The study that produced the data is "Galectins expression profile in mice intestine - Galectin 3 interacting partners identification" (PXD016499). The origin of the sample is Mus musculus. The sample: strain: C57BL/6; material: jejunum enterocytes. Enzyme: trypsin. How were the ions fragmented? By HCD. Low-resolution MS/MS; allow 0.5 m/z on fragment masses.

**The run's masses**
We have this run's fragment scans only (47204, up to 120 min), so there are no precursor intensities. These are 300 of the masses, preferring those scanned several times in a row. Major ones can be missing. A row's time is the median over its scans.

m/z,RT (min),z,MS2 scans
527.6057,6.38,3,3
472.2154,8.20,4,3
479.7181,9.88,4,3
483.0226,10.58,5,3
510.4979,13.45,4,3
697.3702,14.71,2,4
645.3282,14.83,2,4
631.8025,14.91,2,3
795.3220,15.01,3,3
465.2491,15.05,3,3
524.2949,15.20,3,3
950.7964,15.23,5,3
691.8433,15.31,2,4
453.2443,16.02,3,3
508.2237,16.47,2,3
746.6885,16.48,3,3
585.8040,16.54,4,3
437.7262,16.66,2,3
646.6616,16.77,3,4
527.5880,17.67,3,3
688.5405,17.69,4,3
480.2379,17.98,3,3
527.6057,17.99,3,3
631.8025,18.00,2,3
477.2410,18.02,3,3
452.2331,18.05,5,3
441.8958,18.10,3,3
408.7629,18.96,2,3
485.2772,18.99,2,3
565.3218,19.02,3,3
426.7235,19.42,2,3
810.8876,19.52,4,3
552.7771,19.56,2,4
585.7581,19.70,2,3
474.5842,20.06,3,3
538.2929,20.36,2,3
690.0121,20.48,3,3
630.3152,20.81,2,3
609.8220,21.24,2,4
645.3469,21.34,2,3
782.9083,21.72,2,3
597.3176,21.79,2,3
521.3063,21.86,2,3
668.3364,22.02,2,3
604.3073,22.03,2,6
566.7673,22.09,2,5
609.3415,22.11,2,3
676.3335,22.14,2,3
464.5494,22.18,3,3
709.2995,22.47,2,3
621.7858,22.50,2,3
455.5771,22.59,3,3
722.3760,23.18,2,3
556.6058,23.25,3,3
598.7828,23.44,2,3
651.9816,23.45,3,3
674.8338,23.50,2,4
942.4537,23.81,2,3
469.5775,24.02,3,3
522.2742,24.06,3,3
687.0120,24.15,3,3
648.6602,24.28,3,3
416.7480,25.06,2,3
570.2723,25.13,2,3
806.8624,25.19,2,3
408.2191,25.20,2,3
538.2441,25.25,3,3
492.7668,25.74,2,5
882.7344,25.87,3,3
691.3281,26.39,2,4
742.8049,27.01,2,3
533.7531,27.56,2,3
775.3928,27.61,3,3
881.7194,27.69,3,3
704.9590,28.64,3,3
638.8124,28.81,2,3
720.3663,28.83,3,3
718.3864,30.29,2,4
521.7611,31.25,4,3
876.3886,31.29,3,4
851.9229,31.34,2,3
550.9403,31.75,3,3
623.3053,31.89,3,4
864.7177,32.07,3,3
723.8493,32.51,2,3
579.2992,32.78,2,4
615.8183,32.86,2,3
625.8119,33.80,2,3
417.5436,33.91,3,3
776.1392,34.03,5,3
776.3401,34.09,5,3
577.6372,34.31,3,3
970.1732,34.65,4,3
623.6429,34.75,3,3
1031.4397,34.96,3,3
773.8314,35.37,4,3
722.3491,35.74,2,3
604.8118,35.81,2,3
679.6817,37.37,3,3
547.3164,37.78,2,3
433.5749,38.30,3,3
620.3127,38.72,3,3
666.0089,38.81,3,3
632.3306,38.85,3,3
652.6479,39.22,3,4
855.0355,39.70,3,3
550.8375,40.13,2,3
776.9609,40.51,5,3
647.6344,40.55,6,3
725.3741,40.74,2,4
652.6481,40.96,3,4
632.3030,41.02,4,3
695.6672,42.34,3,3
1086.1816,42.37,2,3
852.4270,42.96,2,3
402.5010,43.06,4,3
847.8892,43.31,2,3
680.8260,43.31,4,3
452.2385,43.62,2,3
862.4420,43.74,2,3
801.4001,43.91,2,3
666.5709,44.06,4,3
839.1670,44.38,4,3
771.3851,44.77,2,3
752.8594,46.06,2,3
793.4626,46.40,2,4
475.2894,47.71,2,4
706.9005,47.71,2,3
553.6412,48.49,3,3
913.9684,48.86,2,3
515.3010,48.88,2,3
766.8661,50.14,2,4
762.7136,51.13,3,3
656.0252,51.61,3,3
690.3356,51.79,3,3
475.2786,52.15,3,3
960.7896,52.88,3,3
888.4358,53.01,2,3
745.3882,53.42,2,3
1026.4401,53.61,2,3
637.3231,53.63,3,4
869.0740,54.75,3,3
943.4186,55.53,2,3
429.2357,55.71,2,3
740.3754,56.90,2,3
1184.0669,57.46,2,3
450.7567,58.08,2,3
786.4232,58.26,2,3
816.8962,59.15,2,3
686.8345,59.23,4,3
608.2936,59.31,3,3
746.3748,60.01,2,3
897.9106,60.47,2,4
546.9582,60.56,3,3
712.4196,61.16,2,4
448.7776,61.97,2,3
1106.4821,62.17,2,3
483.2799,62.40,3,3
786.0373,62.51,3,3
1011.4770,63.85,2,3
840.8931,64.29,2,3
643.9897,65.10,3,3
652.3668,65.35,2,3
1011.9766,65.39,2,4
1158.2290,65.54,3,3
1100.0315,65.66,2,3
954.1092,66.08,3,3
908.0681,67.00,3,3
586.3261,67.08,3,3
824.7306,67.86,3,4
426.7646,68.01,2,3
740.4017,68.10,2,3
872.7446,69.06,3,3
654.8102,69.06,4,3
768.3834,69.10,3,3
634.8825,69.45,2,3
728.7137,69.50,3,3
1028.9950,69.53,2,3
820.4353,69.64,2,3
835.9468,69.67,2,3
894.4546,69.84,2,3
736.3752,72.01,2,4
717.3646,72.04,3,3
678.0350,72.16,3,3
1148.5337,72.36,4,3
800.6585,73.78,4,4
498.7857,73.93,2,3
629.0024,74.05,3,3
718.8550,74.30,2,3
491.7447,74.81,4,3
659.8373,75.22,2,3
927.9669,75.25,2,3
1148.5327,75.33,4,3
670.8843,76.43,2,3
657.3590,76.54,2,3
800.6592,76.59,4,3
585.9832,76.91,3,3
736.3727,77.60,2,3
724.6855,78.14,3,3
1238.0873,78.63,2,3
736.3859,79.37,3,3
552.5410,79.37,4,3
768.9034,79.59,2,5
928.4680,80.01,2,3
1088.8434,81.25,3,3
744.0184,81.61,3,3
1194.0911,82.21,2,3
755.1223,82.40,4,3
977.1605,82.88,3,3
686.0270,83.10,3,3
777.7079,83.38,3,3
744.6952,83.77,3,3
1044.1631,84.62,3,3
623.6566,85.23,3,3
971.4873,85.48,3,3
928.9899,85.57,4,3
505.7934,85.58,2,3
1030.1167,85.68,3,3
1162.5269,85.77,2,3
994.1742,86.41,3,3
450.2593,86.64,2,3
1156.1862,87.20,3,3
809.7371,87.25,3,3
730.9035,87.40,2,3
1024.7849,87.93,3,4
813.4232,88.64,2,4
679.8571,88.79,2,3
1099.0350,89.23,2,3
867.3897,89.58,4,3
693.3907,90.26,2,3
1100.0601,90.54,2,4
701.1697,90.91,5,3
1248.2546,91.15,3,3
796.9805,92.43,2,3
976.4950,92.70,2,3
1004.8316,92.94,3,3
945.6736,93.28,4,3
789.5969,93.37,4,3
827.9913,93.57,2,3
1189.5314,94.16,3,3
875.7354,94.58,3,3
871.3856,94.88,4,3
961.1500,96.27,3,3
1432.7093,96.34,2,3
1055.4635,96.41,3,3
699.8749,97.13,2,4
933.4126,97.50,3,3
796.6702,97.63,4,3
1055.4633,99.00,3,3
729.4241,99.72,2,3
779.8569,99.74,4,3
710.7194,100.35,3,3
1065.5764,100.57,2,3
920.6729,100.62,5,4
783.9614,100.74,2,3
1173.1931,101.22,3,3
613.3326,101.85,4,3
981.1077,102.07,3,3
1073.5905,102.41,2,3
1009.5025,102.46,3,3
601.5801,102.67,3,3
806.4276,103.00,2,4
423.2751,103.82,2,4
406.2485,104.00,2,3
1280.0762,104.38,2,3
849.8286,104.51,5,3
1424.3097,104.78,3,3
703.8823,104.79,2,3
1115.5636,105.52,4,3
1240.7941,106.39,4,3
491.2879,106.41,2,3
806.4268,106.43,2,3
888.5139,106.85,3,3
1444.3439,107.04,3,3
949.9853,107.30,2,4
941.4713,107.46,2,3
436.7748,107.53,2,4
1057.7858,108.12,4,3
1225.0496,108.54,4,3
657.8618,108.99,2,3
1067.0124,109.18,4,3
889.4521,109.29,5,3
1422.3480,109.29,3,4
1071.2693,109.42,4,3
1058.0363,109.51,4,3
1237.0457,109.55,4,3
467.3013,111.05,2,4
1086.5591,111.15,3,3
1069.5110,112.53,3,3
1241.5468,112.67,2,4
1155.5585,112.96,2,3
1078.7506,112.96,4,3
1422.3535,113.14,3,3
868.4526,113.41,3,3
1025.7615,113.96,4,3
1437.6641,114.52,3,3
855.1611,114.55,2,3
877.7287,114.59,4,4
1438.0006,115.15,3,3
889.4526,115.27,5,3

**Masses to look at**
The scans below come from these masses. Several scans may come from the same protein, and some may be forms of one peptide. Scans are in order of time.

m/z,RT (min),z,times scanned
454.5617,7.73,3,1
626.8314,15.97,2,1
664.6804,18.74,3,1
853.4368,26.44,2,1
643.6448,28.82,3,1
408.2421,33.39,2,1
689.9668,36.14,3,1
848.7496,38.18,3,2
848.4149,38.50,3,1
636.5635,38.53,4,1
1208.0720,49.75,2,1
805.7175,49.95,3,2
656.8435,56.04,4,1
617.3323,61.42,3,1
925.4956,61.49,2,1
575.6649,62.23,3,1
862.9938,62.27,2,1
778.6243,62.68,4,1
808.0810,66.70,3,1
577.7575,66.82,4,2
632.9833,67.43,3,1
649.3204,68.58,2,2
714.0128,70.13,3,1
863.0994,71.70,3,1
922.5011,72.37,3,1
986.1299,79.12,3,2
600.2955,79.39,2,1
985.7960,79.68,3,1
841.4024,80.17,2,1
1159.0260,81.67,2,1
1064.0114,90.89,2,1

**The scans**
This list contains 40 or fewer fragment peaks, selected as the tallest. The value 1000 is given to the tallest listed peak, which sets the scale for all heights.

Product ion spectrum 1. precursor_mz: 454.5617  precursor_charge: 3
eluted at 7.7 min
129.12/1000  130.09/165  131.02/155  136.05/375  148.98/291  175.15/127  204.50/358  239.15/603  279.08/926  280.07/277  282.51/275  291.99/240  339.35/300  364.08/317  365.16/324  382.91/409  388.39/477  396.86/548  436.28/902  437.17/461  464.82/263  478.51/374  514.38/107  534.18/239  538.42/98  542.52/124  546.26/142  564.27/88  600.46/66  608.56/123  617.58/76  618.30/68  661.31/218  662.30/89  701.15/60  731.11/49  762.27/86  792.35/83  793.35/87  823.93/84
Assigned peaks: none
Best match: no peptide assigned

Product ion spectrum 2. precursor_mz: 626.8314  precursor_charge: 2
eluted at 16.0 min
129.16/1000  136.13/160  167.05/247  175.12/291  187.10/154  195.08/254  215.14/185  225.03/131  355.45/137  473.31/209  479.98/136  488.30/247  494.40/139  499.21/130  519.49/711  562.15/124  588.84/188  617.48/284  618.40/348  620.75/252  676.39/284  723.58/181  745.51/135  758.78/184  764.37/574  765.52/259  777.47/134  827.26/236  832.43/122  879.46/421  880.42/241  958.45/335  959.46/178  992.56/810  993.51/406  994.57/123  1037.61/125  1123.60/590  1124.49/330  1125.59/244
Assigned peaks: 175.12 (y1+ +R), 473.31 (y4+ +GLQ), 764.37 (y6+ +YQ), 879.46 (y7+ +D), 992.56 (y8+ +L), 1123.60 (y9+ +M), 488.30 (b4+), 617.48 (p-H2O++), 136.13 (Imm-Y), 765.52 (y6+ M+1), 880.42 (y7+ M+1), 993.51 (y8+ M+1), 1124.49 (y9+ M+1)
Best match: KMLDYQGLQR selected as M+1 (confidence 0.99)

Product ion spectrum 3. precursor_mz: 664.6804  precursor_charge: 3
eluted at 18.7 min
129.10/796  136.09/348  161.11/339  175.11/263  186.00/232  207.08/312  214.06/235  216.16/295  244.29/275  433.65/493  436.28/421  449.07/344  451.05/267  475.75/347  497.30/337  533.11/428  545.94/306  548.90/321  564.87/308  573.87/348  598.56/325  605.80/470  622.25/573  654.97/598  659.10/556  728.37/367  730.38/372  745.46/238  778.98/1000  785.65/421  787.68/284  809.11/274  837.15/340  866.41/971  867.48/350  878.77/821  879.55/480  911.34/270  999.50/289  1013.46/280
Assigned peaks: 622.25 (y5+), 866.41 (y7+ +PF), 730.38 (y13++), 778.98 (y14++ +P), 186.00 (b2+ +KG), 436.28 (b4+ +SY), 533.11 (b5+ +P), 911.34 (b9+), 129.10 (y1-H2O+), 136.09 (Imm-Y), 867.48 (y7+ M+1)
Best match: KGSYPPPPSSKPFPTNYK (confidence 0.90)

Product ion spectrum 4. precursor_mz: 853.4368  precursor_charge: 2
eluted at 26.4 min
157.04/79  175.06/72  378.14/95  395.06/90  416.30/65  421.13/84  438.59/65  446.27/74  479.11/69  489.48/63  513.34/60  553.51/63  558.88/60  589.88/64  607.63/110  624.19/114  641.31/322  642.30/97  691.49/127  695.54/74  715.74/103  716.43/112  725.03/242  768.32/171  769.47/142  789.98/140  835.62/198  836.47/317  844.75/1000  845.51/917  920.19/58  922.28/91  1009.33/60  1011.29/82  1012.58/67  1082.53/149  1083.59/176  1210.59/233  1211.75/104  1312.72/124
Assigned peaks: 175.06 (y1+ +R), 768.32 (y6+), 1011.29 (y8+ +QD), 1082.53 (y9+ +A), 1210.59 (y10+ +K), 725.03 (y12++ +HT), 395.06 (b3+ +QEH), 624.19 (b5+ +TK), 157.04 (y1-H2O+), 715.74 (y12-H2O++), 378.14 (b3-NH3+), 479.11 (b4-NH3+), 920.19 (b8-H2O+), 844.75 (p-H2O++), 1211.75 (y10+ M+1)
Best match: QEHTKAQDGLYFLR (confidence 0.99)

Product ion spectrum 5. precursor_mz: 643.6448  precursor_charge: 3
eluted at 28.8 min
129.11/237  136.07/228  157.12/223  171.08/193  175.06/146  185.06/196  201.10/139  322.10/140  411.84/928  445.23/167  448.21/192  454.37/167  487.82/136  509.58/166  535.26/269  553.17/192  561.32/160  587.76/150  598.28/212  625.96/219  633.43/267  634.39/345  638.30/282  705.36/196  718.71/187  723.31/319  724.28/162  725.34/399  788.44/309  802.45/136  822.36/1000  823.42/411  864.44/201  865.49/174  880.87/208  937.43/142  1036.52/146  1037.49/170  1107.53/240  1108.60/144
Assigned peaks: 448.21 (y4+), 535.26 (y5+ +S), 638.30 (y6+ +C), 725.34 (y7+ +S), 822.36 (y8+ +P), 411.84 (y8++), 171.08 (b2+ +VA), 723.31 (b8+), 454.37 (b10++ +PS), 1036.52 (b11+ +E), 1107.53 (b12+ +A), 129.11 (y1-H2O+), 634.39 (b7-H2O+), 705.36 (b8-H2O+), 802.45 (b9-H2O+), 445.23 (b10-H2O++), 724.28 (b8+ M+1), 823.42 (y8+ M+1), 1108.60 (b12+ M+1)
Best match: VASVAHSAPSEAPSCSPFGK (confidence 0.90)

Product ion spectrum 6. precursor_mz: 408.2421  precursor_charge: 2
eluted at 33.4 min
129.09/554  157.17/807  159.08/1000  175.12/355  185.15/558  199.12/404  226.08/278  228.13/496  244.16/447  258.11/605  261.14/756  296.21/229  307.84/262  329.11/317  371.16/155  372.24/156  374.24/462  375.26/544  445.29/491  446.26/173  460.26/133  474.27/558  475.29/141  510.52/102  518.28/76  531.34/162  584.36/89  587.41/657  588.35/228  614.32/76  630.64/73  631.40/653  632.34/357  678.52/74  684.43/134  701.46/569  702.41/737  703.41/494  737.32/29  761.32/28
Assigned peaks: 261.14 (y2+ +NK), 374.24 (y3+ +L), 445.29 (y4+ +A), 631.40 (y5+ +W), 702.41 (y6+ +A), 185.15 (b2+ +IA), 371.16 (b3+ +W), 129.09 (y1-H2O+), 614.32 (y5-NH3+), 684.43 (y6-H2O+), 157.17 (a2+), 159.08 (Imm-W), 446.26 (y4+ M+1), 632.34 (y5+ M+1)
Best match: IAWALNK (confidence 0.90)

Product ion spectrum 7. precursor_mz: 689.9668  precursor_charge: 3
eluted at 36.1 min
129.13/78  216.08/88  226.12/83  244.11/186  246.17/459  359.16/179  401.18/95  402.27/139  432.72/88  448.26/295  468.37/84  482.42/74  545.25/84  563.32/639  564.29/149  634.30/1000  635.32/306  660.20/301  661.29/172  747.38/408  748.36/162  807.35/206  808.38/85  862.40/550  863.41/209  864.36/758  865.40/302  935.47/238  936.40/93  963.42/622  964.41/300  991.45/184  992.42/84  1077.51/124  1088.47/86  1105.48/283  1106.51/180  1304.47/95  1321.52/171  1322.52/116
Assigned peaks: none
Best match: unidentified

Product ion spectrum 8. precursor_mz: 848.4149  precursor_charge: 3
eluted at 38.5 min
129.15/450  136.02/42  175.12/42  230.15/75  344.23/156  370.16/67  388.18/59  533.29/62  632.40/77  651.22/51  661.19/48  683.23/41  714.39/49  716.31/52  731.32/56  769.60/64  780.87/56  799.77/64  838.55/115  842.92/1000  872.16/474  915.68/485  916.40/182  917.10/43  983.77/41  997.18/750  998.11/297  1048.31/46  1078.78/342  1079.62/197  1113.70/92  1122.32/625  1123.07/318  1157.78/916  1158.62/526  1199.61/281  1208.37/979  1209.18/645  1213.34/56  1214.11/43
Assigned peaks: 175.12 (y1+ +R), 769.60 (y6+), 872.16 (y15++), 915.68 (y16++ +S), 997.18 (y17++ +Y), 1078.78 (y18++ +Y), 1122.32 (y19++ +S), 1157.78 (y20++ +A), 1208.37 (y21++ +T), 230.15 (b2+ +KT), 388.18 (b4+ +AS), 714.39 (b6+ +YY), 916.40 (b17++), 370.16 (b4-H2O+), 533.29 (b5-H2O+), 1199.61 (y10-H2O+ or y21-NH3++), 136.02 (Imm-Y)
Best match: KTASYYSPSGQREFTAGYVQFR (confidence 0.99)

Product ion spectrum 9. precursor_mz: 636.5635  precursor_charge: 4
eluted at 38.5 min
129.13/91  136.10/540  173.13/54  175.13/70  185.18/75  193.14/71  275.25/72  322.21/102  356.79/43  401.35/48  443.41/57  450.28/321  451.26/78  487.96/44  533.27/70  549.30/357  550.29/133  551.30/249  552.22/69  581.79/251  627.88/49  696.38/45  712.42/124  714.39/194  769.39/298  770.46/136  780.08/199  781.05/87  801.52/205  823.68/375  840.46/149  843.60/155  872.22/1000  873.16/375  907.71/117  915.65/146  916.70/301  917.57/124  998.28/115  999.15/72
Same neutral mass as scan 8, in a different charge state and at about the same time. The peaks in common include scan 8's b6+, b17++, y1+, y6+, y15++ and y16++.
Assigned peaks: 175.13 (y1+ +R), 322.21 (y2+ +F), 450.28 (y3+ +Q), 549.30 (y4+ +V), 275.25 (y4++), 712.42 (y5+ +Y), 356.79 (y5++), 769.39 (y6+ +G), 840.46 (y7+ +A), 780.08 (y13++), 823.68 (y14++ +S), 872.22 (y15++ +P), 581.79 (y15+++), 915.65 (y16++ +S), 551.30 (b5+), 714.39 (b6+ +Y), 801.52 (b7+ +S), 401.35 (b7++), 916.70 (b17++), 998.28 (b18++ +Y), 533.27 (b5-H2O+), 696.38 (b6-H2O+), 843.60 (b15-H2O++), 136.10 (Imm-Y), 451.26 (y3+ M+1), 550.29 (y4+ M+1), 552.22 (b5+ M+1), 770.46 (y6+ M+1)
Best match: KTASYYSPSGQREFTAGYVQFR (confidence 0.99)

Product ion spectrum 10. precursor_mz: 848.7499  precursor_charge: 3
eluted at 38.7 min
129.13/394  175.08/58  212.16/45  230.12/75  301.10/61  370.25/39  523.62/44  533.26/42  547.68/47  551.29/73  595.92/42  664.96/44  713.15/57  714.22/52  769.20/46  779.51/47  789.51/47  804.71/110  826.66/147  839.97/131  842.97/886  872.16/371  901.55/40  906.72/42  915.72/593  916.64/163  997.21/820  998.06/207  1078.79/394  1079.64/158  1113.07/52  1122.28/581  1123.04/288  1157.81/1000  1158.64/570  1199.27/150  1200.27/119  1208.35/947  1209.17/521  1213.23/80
Assigned peaks: 175.08 (y1+ +R), 872.16 (y15++), 915.72 (y16++ +S), 997.21 (y17++ +Y), 1078.79 (y18++ +Y), 1122.28 (y19++ +S), 1157.81 (y20++ +A), 1208.35 (y21++ +T), 230.12 (b2+ +KT), 301.10 (b3+ +A), 551.29 (b5+ +SY), 1113.07 (y19-H2O++), 1199.27 (y21-H2O++), 212.16 (b2-H2O+), 370.25 (b4-H2O+), 533.26 (b5-H2O+)
Best match: KTASYYSPSGQREFTAGYVQFR selected as M+1 (confidence 0.99)

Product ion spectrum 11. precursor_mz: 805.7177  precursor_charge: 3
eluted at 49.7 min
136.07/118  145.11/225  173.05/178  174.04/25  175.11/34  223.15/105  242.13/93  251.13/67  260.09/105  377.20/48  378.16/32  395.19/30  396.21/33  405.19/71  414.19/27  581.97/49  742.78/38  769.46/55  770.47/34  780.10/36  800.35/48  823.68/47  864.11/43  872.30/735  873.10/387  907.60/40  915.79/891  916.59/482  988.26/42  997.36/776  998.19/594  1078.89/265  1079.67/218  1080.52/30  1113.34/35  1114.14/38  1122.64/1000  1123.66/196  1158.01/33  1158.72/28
Against scan 8, the neutral mass is about 128.09 Da lighter. Shared peaks include that scan's y1+, y6+, y15++, y16++, y17++ and y18++. Shifted by that mass: that scan's b4+ to 260.09 (b3+ here).
Assigned peaks: 175.11 (y1+ +R), 769.46 (y6+), 872.30 (y15++), 915.79 (y16++ +S), 997.36 (y17++ +Y), 1078.89 (y18++ +Y), 173.05 (b2+ +TA), 260.09 (b3+ +S), 242.13 (b3-H2O+), 405.19 (b4-H2O+), 145.11 (a2+), 395.19 (a4+), 136.07 (Imm-Y)
Best match: TASYYSPSGQREFTAGYVQFR (confidence 0.99)

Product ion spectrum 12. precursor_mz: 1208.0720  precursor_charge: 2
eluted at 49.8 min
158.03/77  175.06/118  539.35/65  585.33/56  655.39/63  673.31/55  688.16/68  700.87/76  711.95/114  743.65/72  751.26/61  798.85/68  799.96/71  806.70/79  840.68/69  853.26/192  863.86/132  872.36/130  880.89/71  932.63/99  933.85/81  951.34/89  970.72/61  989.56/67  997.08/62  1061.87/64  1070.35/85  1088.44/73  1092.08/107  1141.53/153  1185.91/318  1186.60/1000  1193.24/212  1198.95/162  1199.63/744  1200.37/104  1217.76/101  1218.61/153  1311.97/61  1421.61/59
Same neutral mass as scan 11, in a different charge state and at about the same time. The peaks in common include that scan's y1+, y15++ and y17++.
Assigned peaks: 175.06 (y1+ +R), 1088.44 (y9+), 1217.76 (y10+ +E), 872.36 (y15++), 997.08 (y17++ +YS), 673.31 (b6+), 158.03 (y1-NH3+), 1070.35 (y9-H2O+), 1198.95 (p-H2O++)
Best match: TASYYSPSGQREFTAGYVQFR (confidence 0.90)

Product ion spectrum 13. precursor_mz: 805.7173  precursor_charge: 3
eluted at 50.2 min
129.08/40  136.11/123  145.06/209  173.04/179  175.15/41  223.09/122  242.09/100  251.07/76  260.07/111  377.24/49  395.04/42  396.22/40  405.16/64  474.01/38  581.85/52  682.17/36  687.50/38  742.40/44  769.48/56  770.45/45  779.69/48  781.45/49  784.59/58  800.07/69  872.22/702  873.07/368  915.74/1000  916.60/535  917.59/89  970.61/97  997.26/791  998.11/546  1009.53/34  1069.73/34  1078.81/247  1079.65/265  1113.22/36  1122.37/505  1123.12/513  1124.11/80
The same neutral mass as scan 12, at another charge and at about the same time. The peaks in common include that scan's y1+, y15++ and y17++.
Assigned peaks: 175.15 (y1+ +R), 769.48 (y6+), 687.50 (y11++), 872.22 (y15++), 581.85 (y15+++), 915.74 (y16++ +S), 997.26 (y17++ +Y), 1078.81 (y18++ +Y), 1122.37 (y19++ +S), 173.04 (b2+ +TA), 260.07 (b3+ +S), 242.09 (b3-H2O+), 405.16 (b4-H2O+), 145.06 (a2+), 136.11 (Imm-Y)
Best match: TASYYSPSGQREFTAGYVQFR (confidence 0.99)

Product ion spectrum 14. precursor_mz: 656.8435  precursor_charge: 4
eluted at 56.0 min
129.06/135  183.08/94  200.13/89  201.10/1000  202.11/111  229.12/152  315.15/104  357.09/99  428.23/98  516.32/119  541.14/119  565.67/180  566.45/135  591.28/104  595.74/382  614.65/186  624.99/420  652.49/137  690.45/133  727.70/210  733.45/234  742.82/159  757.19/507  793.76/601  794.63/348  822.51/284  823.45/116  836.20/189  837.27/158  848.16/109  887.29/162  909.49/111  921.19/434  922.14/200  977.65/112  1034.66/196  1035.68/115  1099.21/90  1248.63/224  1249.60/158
Assigned peaks: 822.51 (y6+), 909.49 (y7+ +S), 1248.63 (y10+ +PNK), 624.99 (y10++), 742.82 (y12++ +HV), 836.20 (y13++ +W), 595.74 (y14+++ +I), 921.19 (y15++ +G), 614.65 (y15+++), 977.65 (y16++ +L), 1034.66 (y17++ +N), 1099.21 (y18++ +E), 733.45 (y18+++), 757.19 (y19+++ +A), 229.12 (b2+ +DI), 357.09 (b3+ +Q), 428.23 (b4+ +A), 201.10 (a2+), 652.49 (p-H2O++++), 823.45 (y6+ M+1), 1249.60 (y10+ M+1)
Best match: DIQAENLGIWHVPNKSPLHNWR (confidence 0.99)

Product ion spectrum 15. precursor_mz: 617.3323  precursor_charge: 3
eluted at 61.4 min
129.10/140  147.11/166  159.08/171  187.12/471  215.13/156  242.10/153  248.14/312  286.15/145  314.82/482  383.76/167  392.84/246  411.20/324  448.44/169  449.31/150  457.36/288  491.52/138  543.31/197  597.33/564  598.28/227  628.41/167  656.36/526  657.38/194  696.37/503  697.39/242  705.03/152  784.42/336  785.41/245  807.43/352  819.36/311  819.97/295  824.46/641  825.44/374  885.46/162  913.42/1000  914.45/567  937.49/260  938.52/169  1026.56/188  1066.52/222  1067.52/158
Assigned peaks: 147.11 (y1+ +K), 248.14 (y2+ +T), 411.20 (y3+ +Y), 597.33 (y4+ +W), 696.37 (y5+ +V), 824.46 (y6+ +Q), 937.49 (y7+ +L), 1066.52 (y8+ +E), 543.31 (b5+), 656.36 (b6+ +I), 784.42 (b7+ +Q), 392.84 (b7++), 913.42 (b8+ +E), 457.36 (b8++), 1026.56 (b9+ +L), 129.10 (y1-H2O+), 807.43 (y6-NH3+), 383.76 (b7-H2O++), 448.44 (b8-H2O++), 628.41 (a6+), 159.08 (Imm-W), 598.28 (y4+ M+1), 657.38 (b6+ M+1), 697.39 (y5+ M+1), 825.44 (y6+ M+1), 914.45 (b8+ M+1), 938.52 (y7+ M+1), 1067.52 (y8+ M+1)
Best match: GSLREIQELQVWYTK (confidence 0.99)

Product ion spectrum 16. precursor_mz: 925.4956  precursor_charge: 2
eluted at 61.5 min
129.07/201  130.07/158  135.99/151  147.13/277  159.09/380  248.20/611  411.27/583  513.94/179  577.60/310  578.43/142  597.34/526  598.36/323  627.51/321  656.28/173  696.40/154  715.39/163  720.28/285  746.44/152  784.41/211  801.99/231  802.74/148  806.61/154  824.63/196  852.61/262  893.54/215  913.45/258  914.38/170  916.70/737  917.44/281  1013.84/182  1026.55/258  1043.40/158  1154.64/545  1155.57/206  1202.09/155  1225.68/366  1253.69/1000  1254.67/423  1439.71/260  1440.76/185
Same neutral mass as scan 15, in a different charge state and at about the same time. The peaks in common include that scan's b8+, b9+, y1+, y2+, y3+, y4+, y5+ and y6+.
Assigned peaks: 147.13 (y1+ +K), 248.20 (y2+ +T), 411.27 (y3+ +Y), 597.34 (y4+ +W), 696.40 (y5+ +V), 824.63 (y6+ +Q), 656.28 (b6+), 784.41 (b7+ +Q), 913.45 (b8+ +E), 1026.55 (b9+ +L), 513.94 (b9++), 1154.64 (b10+ +Q), 1253.69 (b11+ +V), 627.51 (b11++), 1439.71 (b12+ +W), 801.99 (b13++ +Y), 852.61 (b14++ +T), 129.07 (y1-H2O+), 916.70 (p-H2O++), 135.99 (Imm-Y), 159.09 (Imm-W), 914.38 (b8+ M+1), 1155.57 (b10+ M+1), 1254.67 (b11+ M+1), 1440.76 (b12+ M+1)
Best match: GSLREIQELQVWYTK (confidence 0.99)

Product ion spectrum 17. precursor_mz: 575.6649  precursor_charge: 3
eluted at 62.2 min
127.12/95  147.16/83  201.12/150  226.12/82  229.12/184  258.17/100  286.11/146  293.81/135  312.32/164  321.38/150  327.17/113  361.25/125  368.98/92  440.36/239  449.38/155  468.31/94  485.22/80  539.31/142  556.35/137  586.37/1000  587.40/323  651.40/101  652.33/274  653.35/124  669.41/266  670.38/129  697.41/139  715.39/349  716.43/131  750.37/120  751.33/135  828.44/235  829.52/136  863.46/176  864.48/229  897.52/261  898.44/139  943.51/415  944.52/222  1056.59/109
Assigned peaks: 147.16 (y1+ +K), 361.25 (y3+ +TL), 586.37 (y5+ +PQ), 293.81 (y5++), 715.39 (y6+ +E), 828.44 (y7+ +I), 943.51 (y8+ +D), 1056.59 (y9+ +L), 485.22 (b4+), 556.35 (b5+ +A), 669.41 (b6+ +I), 897.52 (b8+ +LD), 449.38 (b8++), 697.41 (y6-H2O+), 226.12 (b2-H2O+), 468.31 (b4-NH3+), 539.31 (b5-NH3+), 651.40 (b6-H2O+), 652.33 (b6-NH3+), 440.36 (b8-H2O++), 587.40 (y5+ M+1), 653.35 (b6-NH3+ M+1), 670.38 (b6+ M+1), 716.43 (y6+ M+1), 829.52 (y7+ M+1), 898.44 (b8+ M+1), 944.52 (y8+ M+1)
Best match: QDKIAILDIEPQTLK (confidence 0.99)

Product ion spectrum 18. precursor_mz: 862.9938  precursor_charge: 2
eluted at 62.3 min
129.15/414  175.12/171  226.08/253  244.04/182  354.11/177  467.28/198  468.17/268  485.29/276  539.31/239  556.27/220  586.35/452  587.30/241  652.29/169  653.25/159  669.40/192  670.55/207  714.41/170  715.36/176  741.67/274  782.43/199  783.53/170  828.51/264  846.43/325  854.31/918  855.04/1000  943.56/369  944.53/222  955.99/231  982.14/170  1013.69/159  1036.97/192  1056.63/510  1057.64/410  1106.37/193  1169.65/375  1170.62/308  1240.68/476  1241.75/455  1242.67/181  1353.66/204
Same neutral mass as scan 17, at another charge and at about the same time. Shared peaks include scan 17's b4+, b5+, b6+, y5+, y6+, y7+, y8+ and y9+.
Assigned peaks: 586.35 (y5+), 715.36 (y6+ +E), 828.51 (y7+ +I), 943.56 (y8+ +D), 1056.63 (y9+ +L), 1169.65 (y10+ +I), 1240.68 (y11+ +A), 1353.66 (y12+ +I), 741.67 (y13++ +K), 244.04 (b2+ +QD), 485.29 (b4+ +KI), 556.27 (b5+ +A), 669.40 (b6+ +I), 782.43 (b7+ +L), 129.15 (y1-H2O+), 226.08 (b2-H2O+), 354.11 (b3-H2O+), 467.28 (b4-H2O+), 468.17 (b4-NH3+), 539.31 (b5-NH3+), 652.29 (b6-NH3+), 854.31 (p-H2O++), 944.53 (y8+ M+1), 1057.64 (y9+ M+1), 1170.62 (y10+ M+1), 1241.75 (y11+ M+1)
Best match: QDKIAILDIEPQTLK (confidence 0.99)

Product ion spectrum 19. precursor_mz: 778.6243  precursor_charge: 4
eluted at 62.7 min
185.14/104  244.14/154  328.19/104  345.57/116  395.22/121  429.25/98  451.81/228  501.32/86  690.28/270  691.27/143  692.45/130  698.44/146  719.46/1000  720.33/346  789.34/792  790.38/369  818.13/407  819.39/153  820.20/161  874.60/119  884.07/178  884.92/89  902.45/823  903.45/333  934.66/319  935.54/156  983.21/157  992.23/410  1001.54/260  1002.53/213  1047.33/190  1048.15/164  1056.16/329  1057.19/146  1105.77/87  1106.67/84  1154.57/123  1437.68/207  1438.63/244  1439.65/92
Assigned peaks: 1154.57 (y10+), 1437.68 (y13+ +PSV), 719.46 (y13++), 819.39 (y15++ +TV), 884.07 (y16++ +E), 934.66 (y17++ +T), 992.23 (y18++ +D), 1056.16 (y19++ +Q), 1105.77 (y20++ +V), 690.28 (b6+), 345.57 (b6++), 789.34 (b7+ +V), 395.22 (b7++), 902.45 (b8+ +I), 451.81 (b8++), 1001.54 (b9+ +V), 501.32 (b9++), 244.14 (a2+), 691.27 (b6+ M+1), 790.38 (b7+ M+1), 903.45 (b8+ M+1)
Best match: RDSEMAVIVQDTETVPSVMDGKEYQAGR (confidence 0.90)

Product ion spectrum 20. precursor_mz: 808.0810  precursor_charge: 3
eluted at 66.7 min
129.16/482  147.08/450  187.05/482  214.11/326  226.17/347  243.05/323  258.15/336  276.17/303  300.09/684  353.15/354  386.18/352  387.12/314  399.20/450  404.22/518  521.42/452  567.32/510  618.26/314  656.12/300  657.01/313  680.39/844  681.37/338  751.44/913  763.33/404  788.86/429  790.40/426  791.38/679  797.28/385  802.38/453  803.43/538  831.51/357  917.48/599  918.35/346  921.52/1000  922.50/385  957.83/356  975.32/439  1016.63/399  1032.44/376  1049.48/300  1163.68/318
Assigned peaks: 147.08 (y1+ +K), 276.17 (y2+ +E), 404.22 (y3+ +Q), 567.32 (y4+ +Y), 680.39 (y5+ +L), 921.52 (y7+ +LQ), 1049.48 (y8+ +Q), 1163.68 (y9+ +N), 187.05 (b2+ +DA), 300.09 (b3+ +L), 399.20 (b4+ +V), 803.43 (b7+ +KEF), 917.48 (b8+ +N), 1016.63 (b9+ +V), 751.44 (b13++), 802.38 (p-H2O+++), 681.37 (y5+ M+1), 918.35 (b8+ M+1), 922.50 (y7+ M+1)
Best match: DALVKEFNVNENQLQLYQEK (confidence 0.99)

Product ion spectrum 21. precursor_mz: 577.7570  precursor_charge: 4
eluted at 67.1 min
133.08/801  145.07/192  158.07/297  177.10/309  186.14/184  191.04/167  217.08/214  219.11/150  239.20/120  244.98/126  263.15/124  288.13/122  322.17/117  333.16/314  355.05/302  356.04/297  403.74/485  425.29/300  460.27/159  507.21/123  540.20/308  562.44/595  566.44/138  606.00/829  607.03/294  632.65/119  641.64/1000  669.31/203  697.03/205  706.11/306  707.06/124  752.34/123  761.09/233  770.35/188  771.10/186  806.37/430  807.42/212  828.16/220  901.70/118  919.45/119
Assigned peaks: 288.13 (y2+ +LR), 425.29 (y3+ +H), 540.20 (y4+ +D), 669.31 (y5+ +E), 806.37 (y6+ +H), 403.74 (y6++), 919.45 (y7+ +I), 460.27 (y7++), 562.44 (y9++ +GF), 606.00 (y10++ +S), 641.64 (y11++ +A), 706.11 (y12++ +E), 770.35 (y13++ +E), 828.16 (y14++ +D), 901.70 (y15++ +F), 186.14 (b2+ +NA), 333.16 (b3+ +F), 507.21 (b5+ +AC), 697.03 (y12-H2O++), 158.07 (a2+ or y1-NH3+), 807.42 (y6+ M+1)
Best match: NAFACFDEEASGFIHEDHLR (confidence 0.90)

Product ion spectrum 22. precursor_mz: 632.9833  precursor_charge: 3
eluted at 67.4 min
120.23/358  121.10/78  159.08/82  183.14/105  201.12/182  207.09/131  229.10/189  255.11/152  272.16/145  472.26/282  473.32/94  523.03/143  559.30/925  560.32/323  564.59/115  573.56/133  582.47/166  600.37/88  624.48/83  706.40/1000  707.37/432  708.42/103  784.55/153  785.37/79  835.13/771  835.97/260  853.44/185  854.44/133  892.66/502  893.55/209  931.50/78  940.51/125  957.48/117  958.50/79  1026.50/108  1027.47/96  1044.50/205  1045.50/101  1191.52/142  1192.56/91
Assigned peaks: 272.16 (y2+ +PR), 472.26 (y4+ +SL), 559.30 (y5+ +S), 706.40 (y6+ +F), 853.44 (y7+ +F), 940.51 (y8+ +S), 784.55 (y13++), 835.13 (y14++ +T), 892.66 (y15++ +D), 229.10 (b2+ +LD), 600.37 (b5+ +TNR), 957.48 (b8+ +WGN), 1044.50 (b9+ +S), 523.03 (b9++), 1191.52 (b10+ +F), 255.11 (y2-NH3+), 1026.50 (b9-H2O+), 201.12 (a2+), 120.23 (Imm-F), 159.08 (Imm-W), 473.32 (y4+ M+1), 560.32 (y5+ M+1), 707.37 (y6+ M+1), 958.50 (b8+ M+1), 1045.50 (b9+ M+1), 1192.56 (b10+ M+1)
Best match: LDTNRWGNSFFSSLPR (confidence 0.99)

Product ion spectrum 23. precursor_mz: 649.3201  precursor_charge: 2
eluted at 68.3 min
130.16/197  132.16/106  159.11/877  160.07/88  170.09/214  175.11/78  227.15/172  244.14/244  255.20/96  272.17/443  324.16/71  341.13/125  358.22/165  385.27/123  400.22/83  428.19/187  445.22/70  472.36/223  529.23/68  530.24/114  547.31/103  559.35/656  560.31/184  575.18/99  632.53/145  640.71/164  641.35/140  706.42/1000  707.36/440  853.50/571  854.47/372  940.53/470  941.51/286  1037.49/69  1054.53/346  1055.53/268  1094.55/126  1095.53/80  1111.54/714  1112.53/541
Against scan 22, the neutral mass is about 599.30 Da lighter. Shared peaks include that scan's y2+, y4+, y5+, y6+, y7+ and y8+. Shifted by that mass: that scan's b8+ to 358.22 (b3+ here), b9+ to 445.22 (b4+ here).
Assigned peaks: 175.11 (y1+ +R), 272.17 (y2+ +P), 385.27 (y3+ +L), 472.36 (y4+ +S), 559.35 (y5+ +S), 706.42 (y6+ +F), 853.50 (y7+ +F), 940.53 (y8+ +S), 1054.53 (y9+ +N), 1111.54 (y10+ +G), 244.14 (b2+ +WG), 358.22 (b3+ +N), 445.22 (b4+ +S), 255.20 (y2-NH3+), 1037.49 (y9-NH3+), 1094.55 (y10-NH3+), 547.31 (y10-H2O++), 227.15 (b2-NH3+), 341.13 (b3-NH3+), 428.19 (b4-NH3+), 575.18 (b5-NH3+), 560.31 (y5+ M+1), 707.36 (y6+ M+1), 854.47 (y7+ M+1), 941.51 (y8+ M+1), 1055.53 (y9+ M+1), 1112.53 (y10+ M+1)
Best match: WGNSFFSSLPR (confidence 0.99)

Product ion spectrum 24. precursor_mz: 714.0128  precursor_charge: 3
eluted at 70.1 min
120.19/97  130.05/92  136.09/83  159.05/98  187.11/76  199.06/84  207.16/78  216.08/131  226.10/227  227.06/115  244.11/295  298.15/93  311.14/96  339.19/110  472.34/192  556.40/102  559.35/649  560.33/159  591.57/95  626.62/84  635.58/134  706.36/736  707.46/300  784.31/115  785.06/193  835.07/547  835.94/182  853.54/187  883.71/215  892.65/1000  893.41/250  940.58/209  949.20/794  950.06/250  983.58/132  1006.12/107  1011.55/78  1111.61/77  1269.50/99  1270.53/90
Against scan 22, the neutral mass is about 243.09 Da heavier. Shared peaks include that scan's y4+, y5+, y6+, y7+, y8+, y13++ and y15++.
Assigned peaks: 472.34 (y4+), 559.35 (y5+ +S), 706.36 (y6+ +F), 853.54 (y7+ +F), 940.58 (y8+ +S), 1111.61 (y10+ +GN), 556.40 (y10++), 784.31 (y13++ +NRW), 892.65 (y15++ +DT), 949.20 (y16++ +L), 1006.12 (y17++ +N), 244.11 (b2+ +EN), 983.58 (b17++), 883.71 (y15-H2O++), 226.10 (b2-H2O+), 339.19 (b3-H2O+), 1011.55 (b8-H2O+), 216.08 (a2+), 835.07 (y14++ or b14++), 120.19 (Imm-F), 159.05 (Imm-W), 560.33 (y5+ M+1), 707.46 (y6+ M+1)
Best match: ENLDTNRWGNSFFSSLPR (confidence 0.99)

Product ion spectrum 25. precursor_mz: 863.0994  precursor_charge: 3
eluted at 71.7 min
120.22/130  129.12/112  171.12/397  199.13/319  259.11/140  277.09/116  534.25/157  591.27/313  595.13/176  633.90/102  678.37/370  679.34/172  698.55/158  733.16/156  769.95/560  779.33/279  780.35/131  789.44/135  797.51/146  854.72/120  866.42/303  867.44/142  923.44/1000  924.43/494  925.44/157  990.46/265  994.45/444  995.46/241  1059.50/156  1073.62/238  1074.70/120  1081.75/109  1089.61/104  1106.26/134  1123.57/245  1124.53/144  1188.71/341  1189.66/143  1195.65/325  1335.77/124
Assigned peaks: 534.25 (y5+), 591.27 (y6+ +G), 678.37 (y7+ +S), 779.33 (y8+ +T), 866.42 (y9+ +S), 923.44 (y10+ +G), 994.45 (y11+ +A), 1123.57 (y12+ +E), 1081.75 (y21++), 199.13 (b2+ +VV), 789.44 (b8+), 1073.62 (b11+ +GNI), 1188.71 (b12+ +D), 595.13 (b12++), 1335.77 (b13+ +F), 733.16 (b14++ +E), 797.51 (b15++ +E), 129.12 (y1-H2O+), 171.12 (a2+), 990.46 (b20-NH3++ or b20-H2O++), 120.22 (Imm-F), 679.34 (y7+ M+1), 780.35 (y8+ M+1), 867.44 (y9+ M+1), 924.43 (y10+ M+1), 995.46 (y11+ M+1), 1074.70 (b11+ M+1), 1124.53 (y12+ M+1), 1189.66 (b12+ M+1)
Best match: VVAGVLHLGNIDFEEAGSTSGGCNLK (confidence 0.90)

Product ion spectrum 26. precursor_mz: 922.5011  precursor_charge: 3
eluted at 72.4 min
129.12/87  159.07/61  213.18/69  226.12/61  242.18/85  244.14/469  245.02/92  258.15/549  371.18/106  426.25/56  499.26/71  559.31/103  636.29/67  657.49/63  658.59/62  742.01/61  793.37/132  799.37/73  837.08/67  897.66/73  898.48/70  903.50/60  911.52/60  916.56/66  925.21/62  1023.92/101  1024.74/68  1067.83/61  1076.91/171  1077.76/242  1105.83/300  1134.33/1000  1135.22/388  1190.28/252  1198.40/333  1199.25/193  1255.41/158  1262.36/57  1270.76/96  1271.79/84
Assigned peaks: 244.14 (y2+ +PK), 559.31 (y5+ +TVD), 1270.76 (y12+), 742.01 (y14++ +IV), 1076.91 (y20++), 1105.83 (y21++ +G), 1134.33 (y22++ +G), 1198.40 (y23++ +Q), 799.37 (y23+++), 837.08 (y24+++ +L), 159.07 (b2+ +TG), 258.15 (b3+ +V), 371.18 (b4+ +L), 499.26 (b5+ +Q), 129.12 (y1-H2O+), 226.12 (y2-H2O+), 911.52 (y17-H2O++), 793.37 (y23-H2O+++ or y23-NH3+++), 916.56 (p-H2O+++), 1271.79 (y12+ M+1)
Best match: TGVLQGGPESEVEIVKGSQVLVTVDPK (confidence 0.90)

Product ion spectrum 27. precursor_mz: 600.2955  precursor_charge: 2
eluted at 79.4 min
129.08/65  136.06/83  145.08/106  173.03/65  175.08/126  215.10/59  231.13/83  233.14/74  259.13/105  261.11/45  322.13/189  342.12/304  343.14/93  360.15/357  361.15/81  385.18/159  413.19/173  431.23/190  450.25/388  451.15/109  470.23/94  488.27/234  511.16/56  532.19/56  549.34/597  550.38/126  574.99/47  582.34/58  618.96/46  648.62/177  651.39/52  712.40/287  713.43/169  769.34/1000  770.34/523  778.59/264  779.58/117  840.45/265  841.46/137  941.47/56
Assigned peaks: 175.08 (y1+ +R), 322.13 (y2+ +F), 450.25 (y3+ +Q), 549.34 (y4+ +V), 712.40 (y5+ +Y), 769.34 (y6+ +G), 385.18 (y6++), 840.45 (y7+ +A), 941.47 (y8+ +T), 259.13 (b2+ +(-17.03)-QF), 360.15 (b3+ +T), 431.23 (b4+ +A), 488.27 (b5+ +G), 651.39 (b6+ +Y), 532.19 (y4-NH3+), 342.12 (b3-H2O+), 413.19 (b4-H2O+), 470.23 (b5-H2O+), 231.13 (a2+), 136.06 (Imm-Y), 361.15 (b3+ M+1), 451.15 (y3+ M+1), 550.38 (y4+ M+1), 713.43 (y5+ M+1), 770.34 (y6+ M+1), 841.46 (y7+ M+1)
Best match: (-17.03)-QFTAGYVQFR (confidence 0.99)

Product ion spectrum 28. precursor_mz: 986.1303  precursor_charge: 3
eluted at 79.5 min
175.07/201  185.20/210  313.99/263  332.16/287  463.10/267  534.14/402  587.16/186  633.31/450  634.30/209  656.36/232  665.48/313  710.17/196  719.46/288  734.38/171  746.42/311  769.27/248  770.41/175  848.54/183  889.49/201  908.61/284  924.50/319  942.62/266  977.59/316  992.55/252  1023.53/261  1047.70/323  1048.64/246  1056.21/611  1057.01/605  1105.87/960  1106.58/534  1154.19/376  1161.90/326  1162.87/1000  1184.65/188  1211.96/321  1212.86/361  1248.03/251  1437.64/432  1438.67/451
Assigned peaks: 908.61 (y8+), 1023.53 (y9+ +D), 1437.64 (y13+), 719.46 (y13++), 1056.21 (y19++), 1105.87 (y20++ +V), 1161.90 (y21++ +I), 1211.96 (y22++ +V), 332.16 (b3+ +DSE), 463.10 (b4+ +M), 534.14 (b5+ +A), 633.31 (b6+ +V), 746.42 (b7+ +I), 185.20 (b2-H2O+), 313.99 (b3-H2O+), 175.07 (y1+ or a2+), 769.27 (y14++ or y21-H2O+++), 634.30 (b6+ M+1), 1438.67 (y13+ M+1)
Best match: DSEMAVIVQDTETVPSVMDGKEYQAGR selected as M+1 (confidence 0.90)

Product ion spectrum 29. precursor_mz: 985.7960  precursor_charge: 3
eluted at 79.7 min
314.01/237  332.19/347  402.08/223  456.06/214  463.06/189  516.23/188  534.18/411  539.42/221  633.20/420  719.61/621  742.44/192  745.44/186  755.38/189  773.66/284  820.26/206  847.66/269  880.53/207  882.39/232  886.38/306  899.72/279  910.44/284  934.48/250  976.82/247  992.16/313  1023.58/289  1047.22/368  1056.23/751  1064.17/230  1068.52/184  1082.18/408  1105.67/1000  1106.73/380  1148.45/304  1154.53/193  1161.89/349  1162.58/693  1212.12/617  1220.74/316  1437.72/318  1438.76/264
Compared with scan 19, the neutral mass is about 156.10 Da lighter. Shared peaks include scan 19's y10+, y13+, y13++, y17++, y18++, y19++ and y20++. Shifted by that mass: that scan's b6+ to 534.18 (b5+ here), b7+ to 633.20 (b6+ here).
Assigned peaks: 1023.58 (y9+), 1154.53 (y10+ +M), 1437.72 (y13+ +PSV), 719.61 (y13++), 934.48 (y17++), 992.16 (y18++ +D), 1056.23 (y19++ +Q), 1105.67 (y20++ +V), 1161.89 (y21++ +I), 332.19 (b3+ +DSE), 463.06 (b4+ +M), 534.18 (b5+ +A), 633.20 (b6+ +V), 516.23 (b5-H2O+), 1438.76 (y13+ M+1)
Best match: DSEMAVIVQDTETVPSVMDGKEYQAGR (confidence 0.90)

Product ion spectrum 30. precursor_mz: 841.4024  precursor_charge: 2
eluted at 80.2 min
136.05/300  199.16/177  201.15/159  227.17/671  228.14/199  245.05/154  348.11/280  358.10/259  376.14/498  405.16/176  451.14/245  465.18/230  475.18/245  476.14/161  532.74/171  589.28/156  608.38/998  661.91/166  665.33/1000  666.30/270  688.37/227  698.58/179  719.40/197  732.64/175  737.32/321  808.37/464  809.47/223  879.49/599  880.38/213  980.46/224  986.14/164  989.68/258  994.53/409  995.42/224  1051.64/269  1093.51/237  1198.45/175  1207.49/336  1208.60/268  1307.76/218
Assigned peaks: 665.33 (y5+), 879.49 (y7+ +TL), 994.53 (y8+ +D), 1093.51 (y9+ +V), 1207.49 (y10+ +N), 719.40 (y12++ +MV), 245.05 (b2+ +(+42.01)-TT), 376.14 (b3+ +M), 475.18 (b4+ +V), 589.28 (b5+ +N), 688.37 (b6+ +V), 227.17 (b2-H2O+), 358.10 (b3-H2O+), 348.11 (a3+), 136.05 (Imm-Y), 666.30 (y5+ M+1), 880.38 (y7+ M+1), 995.42 (y8+ M+1), 1208.60 (y10+ M+1)
Best match: (+42.01)-TTMVNVDTLPEYEK (confidence 0.99)

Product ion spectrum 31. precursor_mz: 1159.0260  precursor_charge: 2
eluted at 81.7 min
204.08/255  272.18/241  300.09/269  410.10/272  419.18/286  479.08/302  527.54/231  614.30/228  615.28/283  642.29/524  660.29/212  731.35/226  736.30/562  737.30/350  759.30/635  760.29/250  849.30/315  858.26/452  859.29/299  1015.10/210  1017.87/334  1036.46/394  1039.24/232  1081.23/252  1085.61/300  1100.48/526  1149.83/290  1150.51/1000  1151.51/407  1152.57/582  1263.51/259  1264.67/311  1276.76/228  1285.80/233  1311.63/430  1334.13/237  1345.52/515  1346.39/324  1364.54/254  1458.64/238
Assigned peaks: 736.30 (y7+), 1036.46 (y10+ +SNV), 1150.51 (y11+ +N), 1364.54 (y13+ +TI), 300.09 (b2+ +LW), 272.18 (a2+), 1263.51 (y12+ or b11-NH3+), 1149.83 (p-H2O++), 737.30 (y7+ M+1), 1151.51 (y11+ M+1)
Best match: LWSSEDFSTINSNVGAGCWSR selected as M+1 (confidence 0.90)

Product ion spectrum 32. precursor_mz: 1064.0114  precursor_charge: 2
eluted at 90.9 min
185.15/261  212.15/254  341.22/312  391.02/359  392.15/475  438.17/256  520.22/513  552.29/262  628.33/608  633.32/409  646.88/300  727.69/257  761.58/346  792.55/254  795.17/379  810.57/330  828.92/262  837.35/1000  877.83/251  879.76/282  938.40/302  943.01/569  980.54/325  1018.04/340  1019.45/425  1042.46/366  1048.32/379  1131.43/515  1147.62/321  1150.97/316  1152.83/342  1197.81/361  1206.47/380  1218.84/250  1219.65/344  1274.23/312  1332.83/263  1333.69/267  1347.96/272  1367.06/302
Assigned peaks: 391.02 (y3+ +LCR), 520.22 (y4+ +E), 633.32 (y5+ +L), 1131.43 (y10+), 1218.84 (y11+ +S), 1332.83 (y12+ +N), 837.35 (y15++ +PEN), 341.22 (b4+), 552.29 (b6+ +NP), 795.17 (b8+ +EN), 438.17 (b5-NH3+), 1333.69 (y12+ M+1)
Best match: EGGPNPENNSSLANILELCR (confidence 0.90)

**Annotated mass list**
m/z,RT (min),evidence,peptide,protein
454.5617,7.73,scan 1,unassigned,-
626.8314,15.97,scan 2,KMLDYQGLQR selected as M+1,Galc
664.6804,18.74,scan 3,KGSYPPPPSSKPFPTNYK,Galc
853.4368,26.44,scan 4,QEHTKAQDGLYFLR,Itln1
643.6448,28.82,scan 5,VASVAHSAPSEAPSCSPFGK,Mpp1
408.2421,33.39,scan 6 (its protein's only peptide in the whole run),IAWALNK,Scaf4 (or a close relative) (rests on one peptide)
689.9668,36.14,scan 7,unassigned,-
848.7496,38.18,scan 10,KTASYYSPSGQREFTAGYVQFR selected as M+1,Itln1
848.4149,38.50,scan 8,KTASYYSPSGQREFTAGYVQFR,Itln1
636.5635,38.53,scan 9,KTASYYSPSGQREFTAGYVQFR,Itln1
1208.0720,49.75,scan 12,TASYYSPSGQREFTAGYVQFR,Itln1
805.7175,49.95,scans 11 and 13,TASYYSPSGQREFTAGYVQFR,Itln1
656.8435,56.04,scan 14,DIQAENLGIWHVPNKSPLHNWR,Itln1
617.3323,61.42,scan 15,GSLREIQELQVWYTK,Galc
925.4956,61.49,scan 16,GSLREIQELQVWYTK,Galc
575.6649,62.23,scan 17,QDKIAILDIEPQTLK,Mpp1
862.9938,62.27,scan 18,QDKIAILDIEPQTLK,Mpp1
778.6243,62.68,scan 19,RDSEMAVIVQDTETVPSVMDGKEYQAGR,Pld1
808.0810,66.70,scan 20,DALVKEFNVNENQLQLYQEK,Plcg2
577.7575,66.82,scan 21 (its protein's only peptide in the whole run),NAFACFDEEASGFIHEDHLR,Myl9 (rests on one peptide)
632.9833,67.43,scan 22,LDTNRWGNSFFSSLPR,Itln1 (or a close relative)
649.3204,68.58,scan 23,WGNSFFSSLPR,Itln1 (or a close relative)
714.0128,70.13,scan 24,ENLDTNRWGNSFFSSLPR,Itln1 (or a close relative)
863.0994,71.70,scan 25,VVAGVLHLGNIDFEEAGSTSGGCNLK,Myo6
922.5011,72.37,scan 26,TGVLQGGPESEVEIVKGSQVLVTVDPK,Pklr
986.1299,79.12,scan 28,DSEMAVIVQDTETVPSVMDGKEYQAGR selected as M+1,Pld1
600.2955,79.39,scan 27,(-17.03)-QFTAGYVQFR,a variant or close relative of Itln1
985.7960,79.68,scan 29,DSEMAVIVQDTETVPSVMDGKEYQAGR,Pld1
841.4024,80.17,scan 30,(+42.01)-TTMVNVDTLPEYEK,Plcg2
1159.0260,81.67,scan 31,LWSSEDFSTINSNVGAGCWSR selected as M+1,Galc
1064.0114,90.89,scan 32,EGGPNPENNSSLANILELCR,Taco1

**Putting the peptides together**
- Scans 2, 3, 15, 16 and 31: 4 peptides of Galactocerebrosidase (Galc, P54818). These scans cover residues 211-220, 270-290, 415-429 and 474-491 of its 684 residues.
- Scans 4, 8, 9, 10, 11, 12, 13, 14, 22, 23, 24 and 27: 8 peptides of Intelectin-1a (Itln1, O88310) or of its close relatives.
- Scans 5, 17 and 18: 2 peptides of 55 kDa erythrocyte membrane protein (Mpp1, P70290). These scans cover residues 228-247 and 372-386 of its 466 residues.
- Scans 19, 28 and 29: 2 peptides of Phospholipase D1 (Pld1, Q9Z280). These scans cover residues 923-950 of its 1074 residues.
- Scans 20 and 30: 2 peptides of 1-phosphatidylinositol 4,5-bisphosphate phosphodiesterase gamma-2 (Plcg2, Q8CIH5). These scans cover residues 2-15 and 1229-1248 of its 1265 residues.